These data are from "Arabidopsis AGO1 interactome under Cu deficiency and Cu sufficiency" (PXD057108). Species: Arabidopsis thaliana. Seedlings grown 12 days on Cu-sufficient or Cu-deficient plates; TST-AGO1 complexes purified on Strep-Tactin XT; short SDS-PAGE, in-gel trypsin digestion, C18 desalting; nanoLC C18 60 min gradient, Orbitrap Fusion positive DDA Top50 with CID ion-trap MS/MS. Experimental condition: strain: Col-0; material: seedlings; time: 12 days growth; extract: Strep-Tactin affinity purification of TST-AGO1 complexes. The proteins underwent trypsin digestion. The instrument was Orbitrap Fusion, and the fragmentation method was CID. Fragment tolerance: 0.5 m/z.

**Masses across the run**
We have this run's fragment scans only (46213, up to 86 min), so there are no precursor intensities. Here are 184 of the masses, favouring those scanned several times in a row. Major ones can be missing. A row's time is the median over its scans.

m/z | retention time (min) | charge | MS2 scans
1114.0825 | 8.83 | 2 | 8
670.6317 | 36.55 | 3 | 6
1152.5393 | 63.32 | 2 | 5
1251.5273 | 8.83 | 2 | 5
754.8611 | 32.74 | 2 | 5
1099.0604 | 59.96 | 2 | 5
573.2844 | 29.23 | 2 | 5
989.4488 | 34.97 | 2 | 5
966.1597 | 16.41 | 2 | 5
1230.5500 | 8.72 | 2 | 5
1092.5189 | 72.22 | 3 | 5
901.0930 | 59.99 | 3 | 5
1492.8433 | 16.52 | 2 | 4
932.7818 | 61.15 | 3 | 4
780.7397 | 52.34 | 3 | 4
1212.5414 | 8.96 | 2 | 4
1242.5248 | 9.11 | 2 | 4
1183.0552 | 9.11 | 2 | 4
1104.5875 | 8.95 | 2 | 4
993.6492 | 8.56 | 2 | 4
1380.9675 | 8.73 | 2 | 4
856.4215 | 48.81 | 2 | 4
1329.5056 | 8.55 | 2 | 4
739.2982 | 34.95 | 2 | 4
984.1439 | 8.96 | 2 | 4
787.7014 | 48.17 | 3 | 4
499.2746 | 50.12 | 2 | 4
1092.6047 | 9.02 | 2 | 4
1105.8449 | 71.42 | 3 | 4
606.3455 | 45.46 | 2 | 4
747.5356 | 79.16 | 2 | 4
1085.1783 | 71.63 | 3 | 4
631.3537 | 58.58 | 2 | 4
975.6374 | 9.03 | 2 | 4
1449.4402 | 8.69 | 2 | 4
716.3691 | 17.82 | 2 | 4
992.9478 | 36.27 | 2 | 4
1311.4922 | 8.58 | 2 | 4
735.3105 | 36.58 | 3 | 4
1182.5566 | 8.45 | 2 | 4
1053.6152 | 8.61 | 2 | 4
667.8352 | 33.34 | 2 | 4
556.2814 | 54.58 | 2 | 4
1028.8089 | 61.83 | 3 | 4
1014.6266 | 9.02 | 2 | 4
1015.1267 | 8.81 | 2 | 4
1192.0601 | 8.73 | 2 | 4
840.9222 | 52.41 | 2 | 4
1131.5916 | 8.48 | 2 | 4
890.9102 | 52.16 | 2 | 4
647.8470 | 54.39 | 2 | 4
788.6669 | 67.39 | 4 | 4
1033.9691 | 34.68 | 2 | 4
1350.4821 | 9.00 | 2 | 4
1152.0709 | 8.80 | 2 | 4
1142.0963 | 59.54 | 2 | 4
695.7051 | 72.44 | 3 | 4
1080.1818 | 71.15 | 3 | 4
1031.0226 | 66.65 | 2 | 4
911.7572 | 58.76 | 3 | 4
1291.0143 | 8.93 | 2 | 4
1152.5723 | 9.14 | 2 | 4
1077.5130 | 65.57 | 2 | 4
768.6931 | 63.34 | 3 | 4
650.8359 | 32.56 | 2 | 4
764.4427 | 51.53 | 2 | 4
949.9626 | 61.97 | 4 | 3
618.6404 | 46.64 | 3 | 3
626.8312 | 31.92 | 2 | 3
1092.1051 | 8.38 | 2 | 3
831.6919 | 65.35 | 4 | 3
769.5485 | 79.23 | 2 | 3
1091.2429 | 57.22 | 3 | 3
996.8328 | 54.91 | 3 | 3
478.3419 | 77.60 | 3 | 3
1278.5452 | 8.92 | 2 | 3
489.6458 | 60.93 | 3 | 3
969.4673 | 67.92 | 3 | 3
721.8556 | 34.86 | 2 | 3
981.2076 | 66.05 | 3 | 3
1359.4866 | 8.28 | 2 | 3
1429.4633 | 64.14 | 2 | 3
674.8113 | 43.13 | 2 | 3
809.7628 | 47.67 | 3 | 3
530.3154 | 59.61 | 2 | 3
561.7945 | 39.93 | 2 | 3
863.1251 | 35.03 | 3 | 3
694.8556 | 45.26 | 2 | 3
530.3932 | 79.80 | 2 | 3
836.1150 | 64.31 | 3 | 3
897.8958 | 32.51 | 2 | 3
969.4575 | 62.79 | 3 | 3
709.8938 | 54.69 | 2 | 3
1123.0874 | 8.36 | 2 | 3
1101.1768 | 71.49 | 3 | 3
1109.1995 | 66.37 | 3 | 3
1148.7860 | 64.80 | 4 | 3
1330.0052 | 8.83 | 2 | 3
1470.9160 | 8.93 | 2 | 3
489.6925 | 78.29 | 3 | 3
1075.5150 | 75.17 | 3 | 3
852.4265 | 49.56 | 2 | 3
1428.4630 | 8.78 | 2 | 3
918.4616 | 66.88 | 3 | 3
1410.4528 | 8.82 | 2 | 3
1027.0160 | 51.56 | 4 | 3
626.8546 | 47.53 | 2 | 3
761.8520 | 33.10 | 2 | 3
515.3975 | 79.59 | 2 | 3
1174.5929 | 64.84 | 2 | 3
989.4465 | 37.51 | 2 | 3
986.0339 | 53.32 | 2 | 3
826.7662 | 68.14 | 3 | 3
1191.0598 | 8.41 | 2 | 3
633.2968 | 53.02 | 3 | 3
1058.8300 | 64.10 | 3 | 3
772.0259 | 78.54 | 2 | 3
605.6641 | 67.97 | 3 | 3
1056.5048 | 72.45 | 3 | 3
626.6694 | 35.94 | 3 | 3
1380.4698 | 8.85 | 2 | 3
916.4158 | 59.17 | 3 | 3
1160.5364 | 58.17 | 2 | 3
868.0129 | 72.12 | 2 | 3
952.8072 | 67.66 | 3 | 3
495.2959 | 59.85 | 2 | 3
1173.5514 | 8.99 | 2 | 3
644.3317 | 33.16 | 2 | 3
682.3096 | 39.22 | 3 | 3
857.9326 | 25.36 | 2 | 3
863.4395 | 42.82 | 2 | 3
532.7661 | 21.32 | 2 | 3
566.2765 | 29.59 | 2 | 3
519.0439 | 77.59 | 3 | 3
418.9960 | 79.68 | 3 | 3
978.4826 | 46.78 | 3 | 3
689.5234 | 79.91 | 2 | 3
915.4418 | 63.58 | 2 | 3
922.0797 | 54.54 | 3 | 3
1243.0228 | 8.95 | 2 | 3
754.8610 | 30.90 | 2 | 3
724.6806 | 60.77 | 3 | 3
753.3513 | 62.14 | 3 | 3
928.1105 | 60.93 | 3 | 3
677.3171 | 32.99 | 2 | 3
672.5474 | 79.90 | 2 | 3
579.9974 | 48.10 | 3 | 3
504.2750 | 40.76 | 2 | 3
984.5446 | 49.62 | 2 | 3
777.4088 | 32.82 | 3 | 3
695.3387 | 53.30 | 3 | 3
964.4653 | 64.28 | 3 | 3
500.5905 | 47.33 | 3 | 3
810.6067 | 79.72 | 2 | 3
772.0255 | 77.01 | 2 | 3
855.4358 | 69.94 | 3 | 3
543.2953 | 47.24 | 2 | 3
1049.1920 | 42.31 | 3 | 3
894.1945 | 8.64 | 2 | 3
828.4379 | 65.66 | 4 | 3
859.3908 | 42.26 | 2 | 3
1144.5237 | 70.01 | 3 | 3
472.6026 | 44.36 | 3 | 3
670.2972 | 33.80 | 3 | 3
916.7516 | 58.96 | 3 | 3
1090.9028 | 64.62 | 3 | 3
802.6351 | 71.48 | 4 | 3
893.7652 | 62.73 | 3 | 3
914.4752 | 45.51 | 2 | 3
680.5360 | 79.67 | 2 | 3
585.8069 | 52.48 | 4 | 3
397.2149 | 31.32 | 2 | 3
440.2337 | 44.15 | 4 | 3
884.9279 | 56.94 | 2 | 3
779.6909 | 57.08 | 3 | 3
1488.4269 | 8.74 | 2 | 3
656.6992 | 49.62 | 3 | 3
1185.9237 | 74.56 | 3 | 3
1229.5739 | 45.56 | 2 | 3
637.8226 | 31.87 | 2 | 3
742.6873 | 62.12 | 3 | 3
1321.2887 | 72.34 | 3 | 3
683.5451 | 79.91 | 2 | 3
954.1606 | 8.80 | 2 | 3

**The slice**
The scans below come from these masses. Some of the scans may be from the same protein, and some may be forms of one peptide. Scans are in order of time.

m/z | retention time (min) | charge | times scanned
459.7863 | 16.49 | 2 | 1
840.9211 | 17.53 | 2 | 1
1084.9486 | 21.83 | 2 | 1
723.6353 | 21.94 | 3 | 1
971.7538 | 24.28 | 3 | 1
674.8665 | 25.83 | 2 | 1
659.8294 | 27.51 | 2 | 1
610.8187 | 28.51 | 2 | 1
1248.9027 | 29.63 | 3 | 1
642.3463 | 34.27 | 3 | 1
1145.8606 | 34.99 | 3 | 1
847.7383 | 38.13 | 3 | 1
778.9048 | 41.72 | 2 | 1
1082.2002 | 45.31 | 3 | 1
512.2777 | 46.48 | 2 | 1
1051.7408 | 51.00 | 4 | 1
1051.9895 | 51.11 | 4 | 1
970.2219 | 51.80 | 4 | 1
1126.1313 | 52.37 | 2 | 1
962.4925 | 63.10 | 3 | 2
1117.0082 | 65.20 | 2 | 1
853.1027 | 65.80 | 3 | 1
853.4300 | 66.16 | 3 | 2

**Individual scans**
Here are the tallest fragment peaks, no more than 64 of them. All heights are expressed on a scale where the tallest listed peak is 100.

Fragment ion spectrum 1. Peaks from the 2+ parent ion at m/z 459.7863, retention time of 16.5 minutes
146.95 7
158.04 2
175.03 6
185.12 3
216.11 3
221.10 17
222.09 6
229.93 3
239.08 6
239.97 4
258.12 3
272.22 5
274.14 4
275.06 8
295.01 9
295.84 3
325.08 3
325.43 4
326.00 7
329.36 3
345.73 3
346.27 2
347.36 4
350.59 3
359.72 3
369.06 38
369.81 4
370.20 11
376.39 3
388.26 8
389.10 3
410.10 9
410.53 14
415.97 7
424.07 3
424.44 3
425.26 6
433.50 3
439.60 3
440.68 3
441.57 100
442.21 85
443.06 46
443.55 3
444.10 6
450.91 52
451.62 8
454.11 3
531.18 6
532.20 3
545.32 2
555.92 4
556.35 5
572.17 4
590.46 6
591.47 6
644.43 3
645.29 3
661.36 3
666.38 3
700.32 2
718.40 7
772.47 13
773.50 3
Top candidate: VTKSDLKK
Assignment confidence: 99%
From: UPF0603 protein At1g54780, chloroplastic (At1g54780, Q9ZVL6)
Peak annotations: {"y1+": 146.95, "y2+": 275.06, "y3+": 388.26, "y6+": 718.40, "y7++": 410.53, "b5+": 531.18, "b6+": 644.43, "b7+": 772.47, "p-H2O++": 450.91, "y3+ 13C": 389.10, "b7+ 13C": 773.50}

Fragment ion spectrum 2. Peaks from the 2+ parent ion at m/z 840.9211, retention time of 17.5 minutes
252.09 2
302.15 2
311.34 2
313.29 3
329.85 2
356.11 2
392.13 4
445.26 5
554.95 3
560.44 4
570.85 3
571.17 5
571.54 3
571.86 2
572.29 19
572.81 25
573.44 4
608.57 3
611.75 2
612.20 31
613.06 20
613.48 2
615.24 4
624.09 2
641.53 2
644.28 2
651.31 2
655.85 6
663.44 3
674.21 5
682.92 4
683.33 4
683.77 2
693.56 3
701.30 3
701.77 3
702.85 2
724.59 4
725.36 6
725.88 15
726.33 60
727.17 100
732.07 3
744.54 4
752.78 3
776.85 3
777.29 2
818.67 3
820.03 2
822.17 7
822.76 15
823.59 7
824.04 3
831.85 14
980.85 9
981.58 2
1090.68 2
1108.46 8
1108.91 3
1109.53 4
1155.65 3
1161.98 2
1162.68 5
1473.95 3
Top candidate: VTDEKKESATAESASK
Assignment confidence: 90%
From: YTH domain-containing protein ECT2 (ECT2, Q9LJE5)
Peak annotations: {"y4+": 392.13, "y11+": 1108.46, "y11++": 554.95, "b4+": 445.26, "b6+": 701.30, "p-H2O++": 831.85}

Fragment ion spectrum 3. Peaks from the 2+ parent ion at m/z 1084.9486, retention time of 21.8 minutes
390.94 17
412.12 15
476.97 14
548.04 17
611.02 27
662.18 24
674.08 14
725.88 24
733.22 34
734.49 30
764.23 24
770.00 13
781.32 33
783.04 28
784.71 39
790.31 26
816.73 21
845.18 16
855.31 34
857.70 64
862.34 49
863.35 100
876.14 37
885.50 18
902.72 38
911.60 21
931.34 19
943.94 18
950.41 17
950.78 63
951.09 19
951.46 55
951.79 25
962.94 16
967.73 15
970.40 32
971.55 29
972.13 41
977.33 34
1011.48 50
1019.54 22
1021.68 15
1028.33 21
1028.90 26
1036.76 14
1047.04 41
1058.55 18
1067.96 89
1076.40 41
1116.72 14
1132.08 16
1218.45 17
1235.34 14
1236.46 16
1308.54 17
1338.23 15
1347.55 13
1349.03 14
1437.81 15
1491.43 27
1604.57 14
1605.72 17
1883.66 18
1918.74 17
Top candidate: EVTDC[Carbamidomethyl]DSQKEDEANAGGESK
Assignment confidence: 99%
From: KH domain-containing protein (At1g33680, Q0WLY0)
Peak annotations: {"y5+": 476.97, "y6+": 548.04, "y7+": 662.18, "y8+": 733.22, "y9+": 862.34, "y10+": 977.33, "y15++": 783.04, "y16++": 863.35, "b14-NH3+": 1604.57, "b18-NH3+": 1918.74}

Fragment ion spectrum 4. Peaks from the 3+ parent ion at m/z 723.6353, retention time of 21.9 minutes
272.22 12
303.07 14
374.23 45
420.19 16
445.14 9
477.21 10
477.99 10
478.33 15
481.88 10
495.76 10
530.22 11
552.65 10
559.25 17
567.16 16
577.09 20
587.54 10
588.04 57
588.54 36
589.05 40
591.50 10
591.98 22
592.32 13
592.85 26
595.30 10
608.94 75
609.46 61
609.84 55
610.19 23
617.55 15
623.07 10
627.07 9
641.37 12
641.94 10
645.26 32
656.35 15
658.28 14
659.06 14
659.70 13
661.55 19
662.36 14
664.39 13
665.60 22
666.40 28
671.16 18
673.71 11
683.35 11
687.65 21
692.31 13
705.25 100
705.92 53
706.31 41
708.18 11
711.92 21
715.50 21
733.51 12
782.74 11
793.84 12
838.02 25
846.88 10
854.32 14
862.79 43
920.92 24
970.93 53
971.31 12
The same neutral mass as scan 3, in a different charge state and at about the same time. Recurring here: scan 3's y5+, y8+ and y15++.
Top candidate: EVTDC[Carbamidomethyl]DSQKEDEANAGGESK
Assignment confidence: 90%
From: KH domain-containing protein (At1g33680, Q0WLY0)
Peak annotations: {"y4+": 420.19, "y5+": 477.21, "y8+": 733.51, "y15++": 782.74, "y16++": 862.79, "y18++": 970.93, "b4+": 445.14, "b15++": 846.88, "y6-H2O+": 530.22, "b11-H2O++ or y7-NH3+": 645.26}

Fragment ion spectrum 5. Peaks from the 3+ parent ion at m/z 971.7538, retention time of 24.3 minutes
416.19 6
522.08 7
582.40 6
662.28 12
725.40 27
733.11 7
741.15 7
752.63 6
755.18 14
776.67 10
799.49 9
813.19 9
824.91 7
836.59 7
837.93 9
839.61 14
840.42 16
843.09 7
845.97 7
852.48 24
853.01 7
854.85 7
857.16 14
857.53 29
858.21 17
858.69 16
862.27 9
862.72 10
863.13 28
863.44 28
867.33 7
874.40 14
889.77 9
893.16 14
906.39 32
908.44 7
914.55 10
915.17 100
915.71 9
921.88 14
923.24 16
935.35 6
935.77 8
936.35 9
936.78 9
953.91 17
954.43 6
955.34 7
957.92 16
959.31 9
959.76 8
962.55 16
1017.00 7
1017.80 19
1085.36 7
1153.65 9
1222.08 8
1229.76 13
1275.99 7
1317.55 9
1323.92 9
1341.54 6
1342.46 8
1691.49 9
Top candidate: EVENGSKEVTDC[Carbamidomethyl]DSQKEDEANAGGESK selected as M+1
Assignment confidence: 85%
From: KH domain-containing protein (At1g33680, Q0WLY0)
Peak annotations: {"y7+": 662.28, "y9+": 862.27, "y14++": 725.40, "y16++": 863.13, "y20++": 1085.36, "y24+++": 852.48, "y25++": 1342.46, "b24++": 1275.99, "b9-H2O+": 954.43, "b9-NH3+": 955.34, "b18-H2O++": 1017.00, "y10-H2O+ or b17-H2O++": 959.31}

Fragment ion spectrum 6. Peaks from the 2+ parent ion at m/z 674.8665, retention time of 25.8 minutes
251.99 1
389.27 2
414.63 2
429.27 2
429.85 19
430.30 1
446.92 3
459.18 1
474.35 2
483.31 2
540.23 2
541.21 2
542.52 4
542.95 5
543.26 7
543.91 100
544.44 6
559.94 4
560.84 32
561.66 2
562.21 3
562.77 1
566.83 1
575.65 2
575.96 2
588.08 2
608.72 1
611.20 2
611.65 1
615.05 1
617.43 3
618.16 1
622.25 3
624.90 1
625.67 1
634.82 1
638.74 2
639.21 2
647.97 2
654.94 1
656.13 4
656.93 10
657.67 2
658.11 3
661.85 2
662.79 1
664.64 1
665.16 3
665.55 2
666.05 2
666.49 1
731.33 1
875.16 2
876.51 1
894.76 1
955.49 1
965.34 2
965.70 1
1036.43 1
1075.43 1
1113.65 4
Top candidate: KLAAAYQEAQQK
Assignment confidence: 90%
From: YTH domain-containing protein ECT2 (ECT2, Q9LJE5)
Peak annotations: {"y8+": 965.34, "b8+": 875.16}

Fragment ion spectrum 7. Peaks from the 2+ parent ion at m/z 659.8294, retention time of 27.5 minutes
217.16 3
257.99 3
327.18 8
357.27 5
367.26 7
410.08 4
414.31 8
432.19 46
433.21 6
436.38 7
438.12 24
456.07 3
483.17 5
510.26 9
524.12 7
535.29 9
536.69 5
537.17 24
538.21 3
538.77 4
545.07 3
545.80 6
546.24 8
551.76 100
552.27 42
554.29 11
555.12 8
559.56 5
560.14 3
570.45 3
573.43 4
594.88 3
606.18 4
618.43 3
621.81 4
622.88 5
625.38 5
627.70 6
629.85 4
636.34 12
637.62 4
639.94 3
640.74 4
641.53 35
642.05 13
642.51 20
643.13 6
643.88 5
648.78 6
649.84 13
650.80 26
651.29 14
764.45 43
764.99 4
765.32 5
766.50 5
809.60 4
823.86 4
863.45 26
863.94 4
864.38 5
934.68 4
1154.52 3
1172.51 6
Top candidate: ESPAAVQTSSDVK
Assignment confidence: 99%
From: YTH domain-containing protein ECT2 (ECT2, Q9LJE5)
Peak annotations: {"y5+": 535.29, "y6+": 636.34, "y7+": 764.45, "y8+": 863.45, "y8++": 432.19, "y11++": 551.76, "b2+": 217.16, "b12+": 1172.51, "b4-H2O+": 367.26, "b5-H2O+": 438.12, "b12-H2O+": 1154.52, "a4+": 357.27, "p-H2O++": 650.80}

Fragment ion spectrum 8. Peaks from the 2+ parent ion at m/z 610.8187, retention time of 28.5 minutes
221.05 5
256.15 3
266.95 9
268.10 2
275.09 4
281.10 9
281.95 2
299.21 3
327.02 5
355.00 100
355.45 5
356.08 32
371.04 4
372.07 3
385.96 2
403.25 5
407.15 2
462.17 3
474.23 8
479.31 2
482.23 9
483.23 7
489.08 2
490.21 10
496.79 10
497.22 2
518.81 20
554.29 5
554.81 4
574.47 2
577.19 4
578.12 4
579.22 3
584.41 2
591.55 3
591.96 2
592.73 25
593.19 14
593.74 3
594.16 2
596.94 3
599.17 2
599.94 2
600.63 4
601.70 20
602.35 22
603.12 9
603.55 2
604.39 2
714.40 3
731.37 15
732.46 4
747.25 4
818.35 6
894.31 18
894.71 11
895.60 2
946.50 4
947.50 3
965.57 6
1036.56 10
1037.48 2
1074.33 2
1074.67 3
Top candidate: LAAAYQEAQQK
Assignment confidence: 99%
From: YTH domain-containing protein ECT2 (ECT2, Q9LJE5)
Peak annotations: {"y2+": 275.09, "y3+": 403.25, "y4+": 474.23, "y6+": 731.37, "y7+": 894.31, "y8+": 965.57, "y9+": 1036.56, "y9++": 518.81, "y10++": 554.29, "b3+": 256.15, "b4+": 327.02, "b5+": 490.21, "b7+": 747.25, "b8+": 818.35, "b9+": 946.50, "b10+": 1074.67, "a4+": 299.21, "p-H2O++": 601.70, "y6+ 13C": 732.46, "y9+ 13C": 1037.48}

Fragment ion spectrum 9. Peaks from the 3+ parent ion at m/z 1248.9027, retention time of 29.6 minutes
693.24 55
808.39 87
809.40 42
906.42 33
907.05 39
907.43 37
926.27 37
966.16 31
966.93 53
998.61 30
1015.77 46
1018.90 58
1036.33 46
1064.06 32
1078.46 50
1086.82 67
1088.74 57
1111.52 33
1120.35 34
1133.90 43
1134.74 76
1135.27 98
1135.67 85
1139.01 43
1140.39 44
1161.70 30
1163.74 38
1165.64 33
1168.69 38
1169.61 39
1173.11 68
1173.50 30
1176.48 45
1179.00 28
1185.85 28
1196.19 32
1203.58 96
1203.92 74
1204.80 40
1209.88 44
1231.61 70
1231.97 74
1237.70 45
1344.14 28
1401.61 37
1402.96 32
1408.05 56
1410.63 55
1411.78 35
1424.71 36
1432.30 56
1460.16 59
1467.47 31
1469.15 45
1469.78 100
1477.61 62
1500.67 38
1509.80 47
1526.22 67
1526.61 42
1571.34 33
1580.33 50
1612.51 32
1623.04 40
Top candidate: EVNGSVSHDEIGDESKEVN[Deamidated]GGSTHKEVDDTQSTTR
Assignment confidence: 35%
Other possibilities: EVNGSVSHDEIGDESKEVNGGSTHKEVDDTQSTTR selected as M+1 [20%]
From: KH domain-containing protein (At1g33680, Q0WLY0), if the peptide is right
Peak annotations, assuming the first: {"y6+": 693.24, "y7+": 808.39, "y18++": 966.93, "y21++": 1139.01, "y22++": 1203.58, "y26++": 1410.63, "y29++": 1580.33, "b17++": 907.05, "b28++": 1469.15, "b29++": 1526.61, "y7+ 13C": 809.40}

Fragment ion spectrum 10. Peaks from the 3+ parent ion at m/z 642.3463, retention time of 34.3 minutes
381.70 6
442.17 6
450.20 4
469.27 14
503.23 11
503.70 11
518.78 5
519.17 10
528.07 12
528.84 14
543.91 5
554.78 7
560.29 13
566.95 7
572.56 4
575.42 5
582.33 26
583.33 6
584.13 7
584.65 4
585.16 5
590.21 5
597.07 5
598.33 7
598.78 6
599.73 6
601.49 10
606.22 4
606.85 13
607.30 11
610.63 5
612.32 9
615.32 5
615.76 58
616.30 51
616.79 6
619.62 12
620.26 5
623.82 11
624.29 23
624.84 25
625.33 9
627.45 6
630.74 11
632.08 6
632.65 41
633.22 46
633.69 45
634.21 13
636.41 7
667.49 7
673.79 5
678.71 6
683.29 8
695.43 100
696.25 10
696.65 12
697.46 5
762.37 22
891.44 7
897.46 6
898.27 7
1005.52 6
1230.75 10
Top candidate: ARIQLIPQNEGDASKER
Assignment confidence: 99%
From: KH domain-containing protein (At1g33680, Q0WLY0)
Peak annotations: {"y4+": 519.17, "y5+": 590.21, "y7+": 762.37, "y7++": 381.70, "y8+": 891.44, "y9+": 1005.52, "y9++": 503.23, "y11++": 615.76, "b4+": 469.27, "b6+": 695.43, "y11-H2O++": 606.85, "a6+": 667.49, "b5+ or b10++": 582.33, "b6+ 13C": 696.25}

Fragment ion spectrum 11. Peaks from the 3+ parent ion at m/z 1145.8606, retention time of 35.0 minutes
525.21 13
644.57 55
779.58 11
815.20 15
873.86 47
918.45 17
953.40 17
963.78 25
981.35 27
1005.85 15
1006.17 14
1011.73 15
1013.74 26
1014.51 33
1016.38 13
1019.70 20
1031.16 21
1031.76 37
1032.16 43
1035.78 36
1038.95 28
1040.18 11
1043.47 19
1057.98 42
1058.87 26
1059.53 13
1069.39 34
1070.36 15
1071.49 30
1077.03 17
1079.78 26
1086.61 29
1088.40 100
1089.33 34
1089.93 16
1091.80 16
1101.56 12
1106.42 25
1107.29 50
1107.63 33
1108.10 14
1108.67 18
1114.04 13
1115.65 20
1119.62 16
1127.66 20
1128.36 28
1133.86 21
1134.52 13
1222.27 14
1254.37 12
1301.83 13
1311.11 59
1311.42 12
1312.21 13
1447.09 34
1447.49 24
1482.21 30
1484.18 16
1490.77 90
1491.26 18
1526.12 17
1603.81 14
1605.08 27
Top candidate: EVNISGSQNEGEDDSKETNDVVAQKEVENGSK
Assignment confidence: 90%
From: KH domain-containing protein (At1g33680, Q0WLY0)
Peak annotations: {"y16++": 873.86, "y18++": 981.35, "y19++": 1038.95, "y23++": 1254.37, "y24++": 1311.11, "y27++": 1447.09, "y28++": 1490.77, "y29+++": 1031.76, "b8+": 815.20}

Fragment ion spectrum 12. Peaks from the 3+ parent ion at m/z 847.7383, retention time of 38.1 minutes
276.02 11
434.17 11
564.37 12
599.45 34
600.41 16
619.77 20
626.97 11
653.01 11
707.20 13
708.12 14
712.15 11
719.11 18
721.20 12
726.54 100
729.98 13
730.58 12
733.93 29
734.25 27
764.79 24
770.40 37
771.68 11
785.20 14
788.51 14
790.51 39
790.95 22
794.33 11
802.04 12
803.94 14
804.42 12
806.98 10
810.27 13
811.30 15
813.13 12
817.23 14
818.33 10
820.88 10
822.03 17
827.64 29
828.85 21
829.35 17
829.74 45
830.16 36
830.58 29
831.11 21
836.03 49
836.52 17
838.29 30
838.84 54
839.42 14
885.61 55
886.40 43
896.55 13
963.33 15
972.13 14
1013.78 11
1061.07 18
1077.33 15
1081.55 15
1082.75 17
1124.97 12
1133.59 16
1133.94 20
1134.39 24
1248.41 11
Top candidate: EEGTEKPIAQSDENQDGNPLIEK
Assignment confidence: 99%
From: KH domain-containing protein (At1g33680, Q0WLY0)
Peak annotations: {"y2+": 276.02, "y5+": 599.45, "y7+": 770.40, "y8+": 885.61, "y10++": 564.37, "y13++": 729.98, "y14++": 794.33, "y15++": 829.74, "b13++": 708.12, "b14++": 764.79, "b18++": 972.13, "b20++": 1077.33, "y5+ 13C": 600.41}

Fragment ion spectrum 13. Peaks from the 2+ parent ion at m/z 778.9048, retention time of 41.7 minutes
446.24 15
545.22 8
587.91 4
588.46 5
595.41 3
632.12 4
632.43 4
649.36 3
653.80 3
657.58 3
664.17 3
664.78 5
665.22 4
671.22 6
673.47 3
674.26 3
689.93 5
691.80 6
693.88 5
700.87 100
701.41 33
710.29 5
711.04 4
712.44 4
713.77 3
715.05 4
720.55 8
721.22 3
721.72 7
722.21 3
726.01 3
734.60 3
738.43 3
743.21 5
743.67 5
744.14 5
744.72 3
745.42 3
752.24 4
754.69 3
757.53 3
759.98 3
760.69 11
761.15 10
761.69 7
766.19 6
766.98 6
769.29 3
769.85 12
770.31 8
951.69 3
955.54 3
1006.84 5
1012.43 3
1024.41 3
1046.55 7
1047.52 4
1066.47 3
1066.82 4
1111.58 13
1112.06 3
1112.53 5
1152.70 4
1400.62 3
Top candidate: GVPEQMEIKVPSDK
Assignment confidence: 90%
From: KH domain-containing protein (At1g33680, Q0WLY0)
Peak annotations: {"y4+": 446.24, "y5+": 545.22, "y6+": 673.47, "y9+": 1046.55, "y12+": 1400.62, "y12++": 700.87, "b9+": 1012.43, "b10+": 1111.58, "p-H2O++": 769.85, "y9+ 13C": 1047.52}

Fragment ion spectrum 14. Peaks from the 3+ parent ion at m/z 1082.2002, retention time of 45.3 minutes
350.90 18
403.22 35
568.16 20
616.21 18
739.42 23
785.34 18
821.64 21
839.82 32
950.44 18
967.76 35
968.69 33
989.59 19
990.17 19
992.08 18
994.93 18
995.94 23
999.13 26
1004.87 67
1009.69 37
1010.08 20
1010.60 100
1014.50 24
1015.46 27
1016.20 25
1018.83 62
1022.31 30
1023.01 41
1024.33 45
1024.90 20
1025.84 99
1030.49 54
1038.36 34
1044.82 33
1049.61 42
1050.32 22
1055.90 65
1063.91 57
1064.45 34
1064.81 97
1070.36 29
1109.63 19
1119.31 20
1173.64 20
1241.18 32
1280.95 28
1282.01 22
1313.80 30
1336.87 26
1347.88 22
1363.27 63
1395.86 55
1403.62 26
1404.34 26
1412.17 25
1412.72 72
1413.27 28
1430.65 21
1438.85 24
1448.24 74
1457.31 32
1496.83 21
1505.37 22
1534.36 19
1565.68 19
Top candidate: ESPAAVQ[Deamidated]TSSDVKVAENGSVAKPVTGDVVANGC[Carbamidomethyl]
Assignment confidence: 25%
Other possibilities: ESPAAVQTSSDVKVAEN[Deamidated]GSVAKPVTGDVVANGC[Carbamidomethyl] [15%]
From: YTH domain-containing protein ECT2 (ECT2, Q9LJE5), if the peptide is right
Peak annotations, assuming the first: {"y26++": 1280.95, "y29++": 1430.65, "y31+++": 1010.60, "b8+": 785.34, "b12+": 1173.64, "b21++": 1015.46, "b27++": 1313.80, "b28++": 1363.27, "b29++": 1412.72, "b30++": 1448.24, "b31++": 1505.37, "b32+++": 1023.01, "y4-H2O+": 403.22, "y27-H2O++": 1336.87, "b29-H2O++": 1403.62}

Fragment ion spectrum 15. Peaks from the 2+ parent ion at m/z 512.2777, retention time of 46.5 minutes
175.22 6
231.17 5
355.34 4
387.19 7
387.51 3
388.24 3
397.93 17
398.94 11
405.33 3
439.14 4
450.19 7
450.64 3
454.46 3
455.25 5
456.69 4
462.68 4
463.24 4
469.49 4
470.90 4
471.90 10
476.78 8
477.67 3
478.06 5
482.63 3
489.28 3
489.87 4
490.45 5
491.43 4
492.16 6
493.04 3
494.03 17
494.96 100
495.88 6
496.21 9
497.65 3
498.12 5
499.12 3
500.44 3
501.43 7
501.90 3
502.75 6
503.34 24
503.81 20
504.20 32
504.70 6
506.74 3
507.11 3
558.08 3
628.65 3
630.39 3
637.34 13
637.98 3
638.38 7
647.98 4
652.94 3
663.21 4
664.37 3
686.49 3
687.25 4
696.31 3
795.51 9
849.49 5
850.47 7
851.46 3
Top candidate: unidentified

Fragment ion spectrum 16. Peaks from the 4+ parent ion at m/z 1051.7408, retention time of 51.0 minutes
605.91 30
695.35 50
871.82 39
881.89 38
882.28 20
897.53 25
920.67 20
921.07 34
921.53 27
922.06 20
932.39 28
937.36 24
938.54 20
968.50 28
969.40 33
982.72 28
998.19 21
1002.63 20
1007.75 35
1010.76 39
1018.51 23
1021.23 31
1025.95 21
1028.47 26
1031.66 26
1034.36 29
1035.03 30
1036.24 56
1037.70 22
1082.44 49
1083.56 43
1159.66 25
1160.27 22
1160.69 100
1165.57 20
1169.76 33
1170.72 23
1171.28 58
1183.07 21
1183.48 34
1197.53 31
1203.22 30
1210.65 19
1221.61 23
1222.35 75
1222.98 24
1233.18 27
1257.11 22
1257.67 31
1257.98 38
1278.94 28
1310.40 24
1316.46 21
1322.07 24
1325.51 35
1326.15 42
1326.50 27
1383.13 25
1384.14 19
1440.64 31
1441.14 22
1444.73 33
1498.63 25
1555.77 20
Top candidate: KLENLESEILEQQHAGSIDNDVSVDDDKNASDYC[Carbamidomethyl]QPK
Assignment confidence: 99%
From: KH domain-containing protein (At1g33680, Q0WLY0)
Peak annotations: {"y5+": 695.35, "y7+": 897.53, "y8+": 968.50, "y9+": 1082.44, "y10+": 1210.65, "y10++": 605.91, "y12+": 1440.64, "y13+": 1555.77, "y22++": 1221.61, "y23++": 1257.11, "y26+++": 969.40, "y32+++": 1203.22, "b10+": 1169.76, "b15++": 881.89, "b18++": 1010.76, "y11+ or y24++": 1325.51, "y9+ 13C": 1083.56, "b10+ 13C": 1170.72}

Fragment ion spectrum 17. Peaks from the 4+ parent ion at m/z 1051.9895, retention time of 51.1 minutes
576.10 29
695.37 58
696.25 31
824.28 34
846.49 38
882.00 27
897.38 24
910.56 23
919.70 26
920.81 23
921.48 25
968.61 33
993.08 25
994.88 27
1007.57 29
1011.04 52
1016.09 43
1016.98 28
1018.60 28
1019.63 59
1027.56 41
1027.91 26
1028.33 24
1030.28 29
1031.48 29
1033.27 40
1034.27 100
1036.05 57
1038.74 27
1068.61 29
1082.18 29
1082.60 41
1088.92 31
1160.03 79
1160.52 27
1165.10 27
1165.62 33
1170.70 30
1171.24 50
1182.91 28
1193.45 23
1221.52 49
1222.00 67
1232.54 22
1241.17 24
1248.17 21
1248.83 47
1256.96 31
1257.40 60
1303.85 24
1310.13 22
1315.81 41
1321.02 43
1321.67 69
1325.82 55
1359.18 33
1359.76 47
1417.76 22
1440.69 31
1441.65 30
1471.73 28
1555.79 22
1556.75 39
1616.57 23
Top candidate: KLENLESEILEQQHAGSIDNDVSVDDDKNASDYC[Carbamidomethyl]QPK selected as M+1
Assignment confidence: 75%
Other possibilities: KLENLESEILEQQHAGSIDN[Deamidated]DVSVDDDKNASDYC[Carbamidomethyl]QPK [10%]
From: KH domain-containing protein (At1g33680, Q0WLY0)
Peak annotations, assuming the first: {"y5+": 695.37, "y7+": 897.38, "y8+": 968.61, "y9+": 1082.60, "y12+": 1440.69, "y13+": 1555.79, "y21++": 1193.45, "y22++": 1222.00, "y23++": 1257.40, "y31+++": 1160.03, "y36+++": 1359.76, "b14++": 846.49, "b15++": 882.00, "b16++": 910.56, "b21++": 1182.91, "b22++": 1232.54, "y23-H2O++": 1248.17, "b9-H2O+": 1038.74, "y11+ or y24++": 1325.82, "y5+ 13C": 696.25, "y12+ 13C": 1441.65}

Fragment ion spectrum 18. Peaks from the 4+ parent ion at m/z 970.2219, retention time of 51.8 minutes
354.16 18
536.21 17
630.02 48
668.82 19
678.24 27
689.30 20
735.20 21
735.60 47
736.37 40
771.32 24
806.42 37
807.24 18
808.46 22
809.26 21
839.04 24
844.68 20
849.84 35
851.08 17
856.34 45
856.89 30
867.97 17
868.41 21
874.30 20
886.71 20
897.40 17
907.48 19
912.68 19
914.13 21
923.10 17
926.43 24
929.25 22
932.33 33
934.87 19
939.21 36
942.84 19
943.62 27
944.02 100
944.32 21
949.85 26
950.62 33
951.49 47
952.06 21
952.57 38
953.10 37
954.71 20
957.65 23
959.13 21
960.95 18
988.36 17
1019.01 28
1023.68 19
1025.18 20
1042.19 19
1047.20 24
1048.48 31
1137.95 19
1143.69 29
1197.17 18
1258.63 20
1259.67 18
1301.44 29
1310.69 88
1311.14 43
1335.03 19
Top candidate: GSNGSAPVKPTNQATLNTSSNLYGMGAPGGGLAAGYQDPR selected as M+1
Assignment confidence: 45%
Other possibilities: GSN[Deamidated]GSAPVKPTNQATLNTSSNLYGMGAPGGGLAAGYQDPR [5%]
From: YTH domain-containing protein ECT2 (ECT2, Q9LJE5), if the peptide is right
Peak annotations, assuming the first: {"y5+": 678.24, "y6+": 735.60, "y7+": 806.42, "y13+": 1258.63, "y13++": 630.02, "y7+ 13C": 807.24, "y13+ 13C": 1259.67}

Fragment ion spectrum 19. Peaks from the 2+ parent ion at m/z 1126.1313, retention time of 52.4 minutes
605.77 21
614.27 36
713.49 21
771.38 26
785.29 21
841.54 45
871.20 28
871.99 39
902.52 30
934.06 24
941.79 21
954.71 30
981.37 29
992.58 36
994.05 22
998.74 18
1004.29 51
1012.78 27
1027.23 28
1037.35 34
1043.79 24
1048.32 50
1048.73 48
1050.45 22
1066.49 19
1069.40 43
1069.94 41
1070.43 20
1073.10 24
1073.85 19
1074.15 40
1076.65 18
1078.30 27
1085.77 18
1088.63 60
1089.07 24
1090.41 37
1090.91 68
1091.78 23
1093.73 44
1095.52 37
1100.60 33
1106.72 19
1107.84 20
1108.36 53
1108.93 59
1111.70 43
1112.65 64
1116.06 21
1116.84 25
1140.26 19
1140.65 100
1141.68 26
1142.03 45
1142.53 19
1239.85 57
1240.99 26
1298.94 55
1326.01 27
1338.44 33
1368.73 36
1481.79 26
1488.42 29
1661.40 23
Compared with scan 13, the neutral mass is about 694.45 Da heavier. Recurring here: that scan's b10+. Shifted by that mass, divided by the ion's charge: scan 13's y4+ to 1140.65 (y11+ here), y5+ to 1239.85 (y12+ here), y12++ to 1048.32 (y19++ here).
Top candidate: GVPEQMEIKVPSDKVGVIIGR
Assignment confidence: 90%
From: KH domain-containing protein (At1g33680, Q0WLY0)
Peak annotations: {"y6+": 614.27, "y7+": 713.49, "y8+": 841.54, "y10+": 1043.79, "y11+": 1140.65, "y12+": 1239.85, "y16++": 871.20, "y19++": 1048.32, "b7+": 771.38, "b10+": 1111.70, "y11+ 13C": 1141.68, "y12+ 13C": 1240.99}

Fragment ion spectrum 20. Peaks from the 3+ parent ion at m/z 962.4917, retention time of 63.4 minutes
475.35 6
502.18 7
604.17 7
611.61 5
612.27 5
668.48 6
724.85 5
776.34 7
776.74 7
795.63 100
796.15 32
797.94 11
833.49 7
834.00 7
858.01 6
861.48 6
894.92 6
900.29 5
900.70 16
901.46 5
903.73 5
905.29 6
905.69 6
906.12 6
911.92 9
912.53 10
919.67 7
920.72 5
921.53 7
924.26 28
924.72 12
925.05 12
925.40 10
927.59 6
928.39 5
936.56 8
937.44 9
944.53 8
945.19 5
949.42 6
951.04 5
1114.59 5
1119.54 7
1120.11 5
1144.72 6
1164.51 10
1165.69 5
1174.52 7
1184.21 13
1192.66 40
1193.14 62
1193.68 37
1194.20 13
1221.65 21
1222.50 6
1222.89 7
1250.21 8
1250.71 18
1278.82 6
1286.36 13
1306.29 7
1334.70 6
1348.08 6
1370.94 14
Top candidate: DAEADPSSALRPVEIIGTVSC[Carbamidomethyl]IEKAEK
Assignment confidence: 90%
From: KH domain-containing protein (At1g33680, Q0WLY0)
Peak annotations: {"y4+": 475.35, "y10+": 1164.51, "y11+": 1221.65, "y12+": 1334.70, "y22++": 1193.14, "y22+++": 795.63, "y23++": 1250.21, "y25+++": 900.70, "y26+++": 924.26, "b5+": 502.18, "b15++": 776.34, "b17++": 861.48, "b18++": 911.92, "y10+ 13C": 1165.69, "y11+ 13C": 1222.50}

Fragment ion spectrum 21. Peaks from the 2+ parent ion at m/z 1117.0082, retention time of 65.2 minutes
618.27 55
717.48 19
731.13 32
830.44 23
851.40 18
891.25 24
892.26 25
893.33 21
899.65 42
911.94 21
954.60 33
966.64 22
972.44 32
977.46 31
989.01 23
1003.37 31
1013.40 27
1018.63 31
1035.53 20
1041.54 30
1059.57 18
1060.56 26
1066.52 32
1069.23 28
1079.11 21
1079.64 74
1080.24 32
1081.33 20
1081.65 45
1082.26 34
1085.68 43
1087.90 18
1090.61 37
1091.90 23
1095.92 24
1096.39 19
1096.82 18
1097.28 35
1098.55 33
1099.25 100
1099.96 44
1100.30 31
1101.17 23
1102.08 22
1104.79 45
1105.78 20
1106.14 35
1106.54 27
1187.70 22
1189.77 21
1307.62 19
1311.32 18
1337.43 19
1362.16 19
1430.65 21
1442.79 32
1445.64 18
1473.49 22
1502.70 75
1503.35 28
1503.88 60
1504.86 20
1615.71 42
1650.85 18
Top candidate: no reliable match

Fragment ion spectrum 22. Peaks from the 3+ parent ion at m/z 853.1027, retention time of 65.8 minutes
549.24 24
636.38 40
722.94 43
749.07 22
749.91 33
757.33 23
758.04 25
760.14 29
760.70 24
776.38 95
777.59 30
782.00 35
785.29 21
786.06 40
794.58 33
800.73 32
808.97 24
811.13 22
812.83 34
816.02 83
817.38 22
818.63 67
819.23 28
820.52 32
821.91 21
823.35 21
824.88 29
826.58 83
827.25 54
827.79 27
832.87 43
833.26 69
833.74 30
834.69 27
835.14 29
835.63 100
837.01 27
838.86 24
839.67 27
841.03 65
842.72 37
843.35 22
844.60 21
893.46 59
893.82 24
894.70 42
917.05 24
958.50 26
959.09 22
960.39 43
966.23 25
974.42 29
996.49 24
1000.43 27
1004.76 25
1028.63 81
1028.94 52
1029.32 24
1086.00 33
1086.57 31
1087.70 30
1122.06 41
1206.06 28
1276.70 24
Relative to scan 20, this peptide measures about 328.17 Da lighter. Shared peaks include scan 20's b15++. Shifted by that mass, divided by the ion's charge: scan 20's y11+ to 893.46 (y8+ here), y22++ to 1028.63 (y19++ here), y23++ to 1086.00 (y20++ here).
Top candidate: DAEADPSSALRPVEIIGTVSC[Carbamidomethyl]IEK
Assignment confidence: 90%
From: KH domain-containing protein (At1g33680, Q0WLY0)
Peak annotations: {"y4+": 549.24, "y5+": 636.38, "y8+": 893.46, "y13++": 722.94, "y19++": 1028.63, "y20++": 1086.00, "y21++": 1122.06, "b15++": 776.38, "b16++": 833.26, "b23++": 1206.06}

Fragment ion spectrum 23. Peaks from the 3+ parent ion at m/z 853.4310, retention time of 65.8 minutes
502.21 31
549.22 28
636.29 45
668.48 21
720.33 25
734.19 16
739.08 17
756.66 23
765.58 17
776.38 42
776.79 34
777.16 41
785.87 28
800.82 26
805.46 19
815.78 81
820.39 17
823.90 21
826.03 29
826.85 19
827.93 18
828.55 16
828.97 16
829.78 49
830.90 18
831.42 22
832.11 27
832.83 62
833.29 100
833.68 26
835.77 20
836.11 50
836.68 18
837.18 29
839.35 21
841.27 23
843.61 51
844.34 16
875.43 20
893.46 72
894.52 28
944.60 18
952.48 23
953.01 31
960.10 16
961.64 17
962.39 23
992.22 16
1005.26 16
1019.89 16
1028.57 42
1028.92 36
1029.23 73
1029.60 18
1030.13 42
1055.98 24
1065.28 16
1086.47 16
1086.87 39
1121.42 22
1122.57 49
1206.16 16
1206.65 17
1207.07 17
Top candidate: DAEADPSSALRPVEIIGTVSC[Carbamidomethyl]IEK selected as M+1
Assignment confidence: 40%
From: KH domain-containing protein (At1g33680, Q0WLY0), if the peptide is right
Peak annotations: {"y4+": 549.22, "y5+": 636.29, "y8+": 893.46, "y19++": 1028.57, "b5+": 502.21, "b9+": 844.34, "b14++": 720.33, "b15++": 776.38, "b16++": 833.29, "b19++": 961.64, "b20++": 1005.26, "b23++": 1206.16, "y8-H2O+": 875.43, "y8+ 13C": 894.52}

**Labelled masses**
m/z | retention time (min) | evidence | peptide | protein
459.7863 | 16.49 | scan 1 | VTKSDLKK | At1g54780
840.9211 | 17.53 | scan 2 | VTDEKKESATAESASK | ECT2
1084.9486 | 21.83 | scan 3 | EVTDC[Carbamidomethyl]DSQKEDEANAGGESK | KH domain-containing protein (Q0WLY0)
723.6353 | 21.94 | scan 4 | EVTDC[Carbamidomethyl]DSQKEDEANAGGESK | KH domain-containing protein (Q0WLY0)
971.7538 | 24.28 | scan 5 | EVENGSKEVTDC[Carbamidomethyl]DSQKEDEANAGGESK selected as M+1 | KH domain-containing protein (Q0WLY0)
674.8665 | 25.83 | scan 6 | KLAAAYQEAQQK | ECT2
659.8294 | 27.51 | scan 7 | ESPAAVQTSSDVK | ECT2
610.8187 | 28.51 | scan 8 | LAAAYQEAQQK | ECT2
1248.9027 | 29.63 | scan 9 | EVNGSVSHDEIGDESKEVN[Deamidated]GGSTHKEVDDTQSTTR (only a guess) | KH domain-containing protein (Q0WLY0), if the peptide is right
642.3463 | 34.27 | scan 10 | ARIQLIPQNEGDASKER | KH domain-containing protein (Q0WLY0)
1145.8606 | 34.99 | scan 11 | EVNISGSQNEGEDDSKETNDVVAQKEVENGSK | KH domain-containing protein (Q0WLY0)
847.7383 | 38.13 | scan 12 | EEGTEKPIAQSDENQDGNPLIEK | KH domain-containing protein (Q0WLY0)
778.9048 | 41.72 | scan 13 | GVPEQMEIKVPSDK | KH domain-containing protein (Q0WLY0)
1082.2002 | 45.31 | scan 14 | ESPAAVQ[Deamidated]TSSDVKVAENGSVAKPVTGDVVANGC[Carbamidomethyl] (only a guess) | ECT2, if the peptide is right
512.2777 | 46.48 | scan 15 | no label | -
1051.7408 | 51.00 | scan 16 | KLENLESEILEQQHAGSIDNDVSVDDDKNASDYC[Carbamidomethyl]QPK | KH domain-containing protein (Q0WLY0)
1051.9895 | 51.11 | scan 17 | KLENLESEILEQQHAGSIDNDVSVDDDKNASDYC[Carbamidomethyl]QPK selected as M+1 (modification uncertain) | KH domain-containing protein (Q0WLY0)
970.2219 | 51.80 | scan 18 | GSNGSAPVKPTNQATLNTSSNLYGMGAPGGGLAAGYQDPR selected as M+1 (only a guess) | ECT2, if the peptide is right
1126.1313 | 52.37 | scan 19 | GVPEQMEIKVPSDKVGVIIGR | KH domain-containing protein (Q0WLY0)
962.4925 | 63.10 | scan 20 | DAEADPSSALRPVEIIGTVSC[Carbamidomethyl]IEKAEK | KH domain-containing protein (Q0WLY0)
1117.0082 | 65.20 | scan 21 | no label | -
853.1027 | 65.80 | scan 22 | DAEADPSSALRPVEIIGTVSC[Carbamidomethyl]IEK | KH domain-containing protein (Q0WLY0)
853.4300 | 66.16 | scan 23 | DAEADPSSALRPVEIIGTVSC[Carbamidomethyl]IEK selected as M+1 (only a guess) | KH domain-containing protein (Q0WLY0), if the peptide is right

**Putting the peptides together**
- Scans 2, 6, 7 and 8: 4 peptides of YTH domain-containing protein ECT2 (ECT2, Q9LJE5). These scans cover residues 473-484 and 619-647 of its 667 residues. Scans 14 and 18 may belong here too.
- Scans 3, 4, 5, 10, 11, 12, 13, 16, 17, 19, 20 and 22: 10 peptides of KH domain-containing protein (At1g33680, Q0WLY0). These scans cover residues 19-55, 83-105, 148-199, 270-296, 317-337 and 351-367 of its 763 residues. Scans 9 and 23 may belong here too.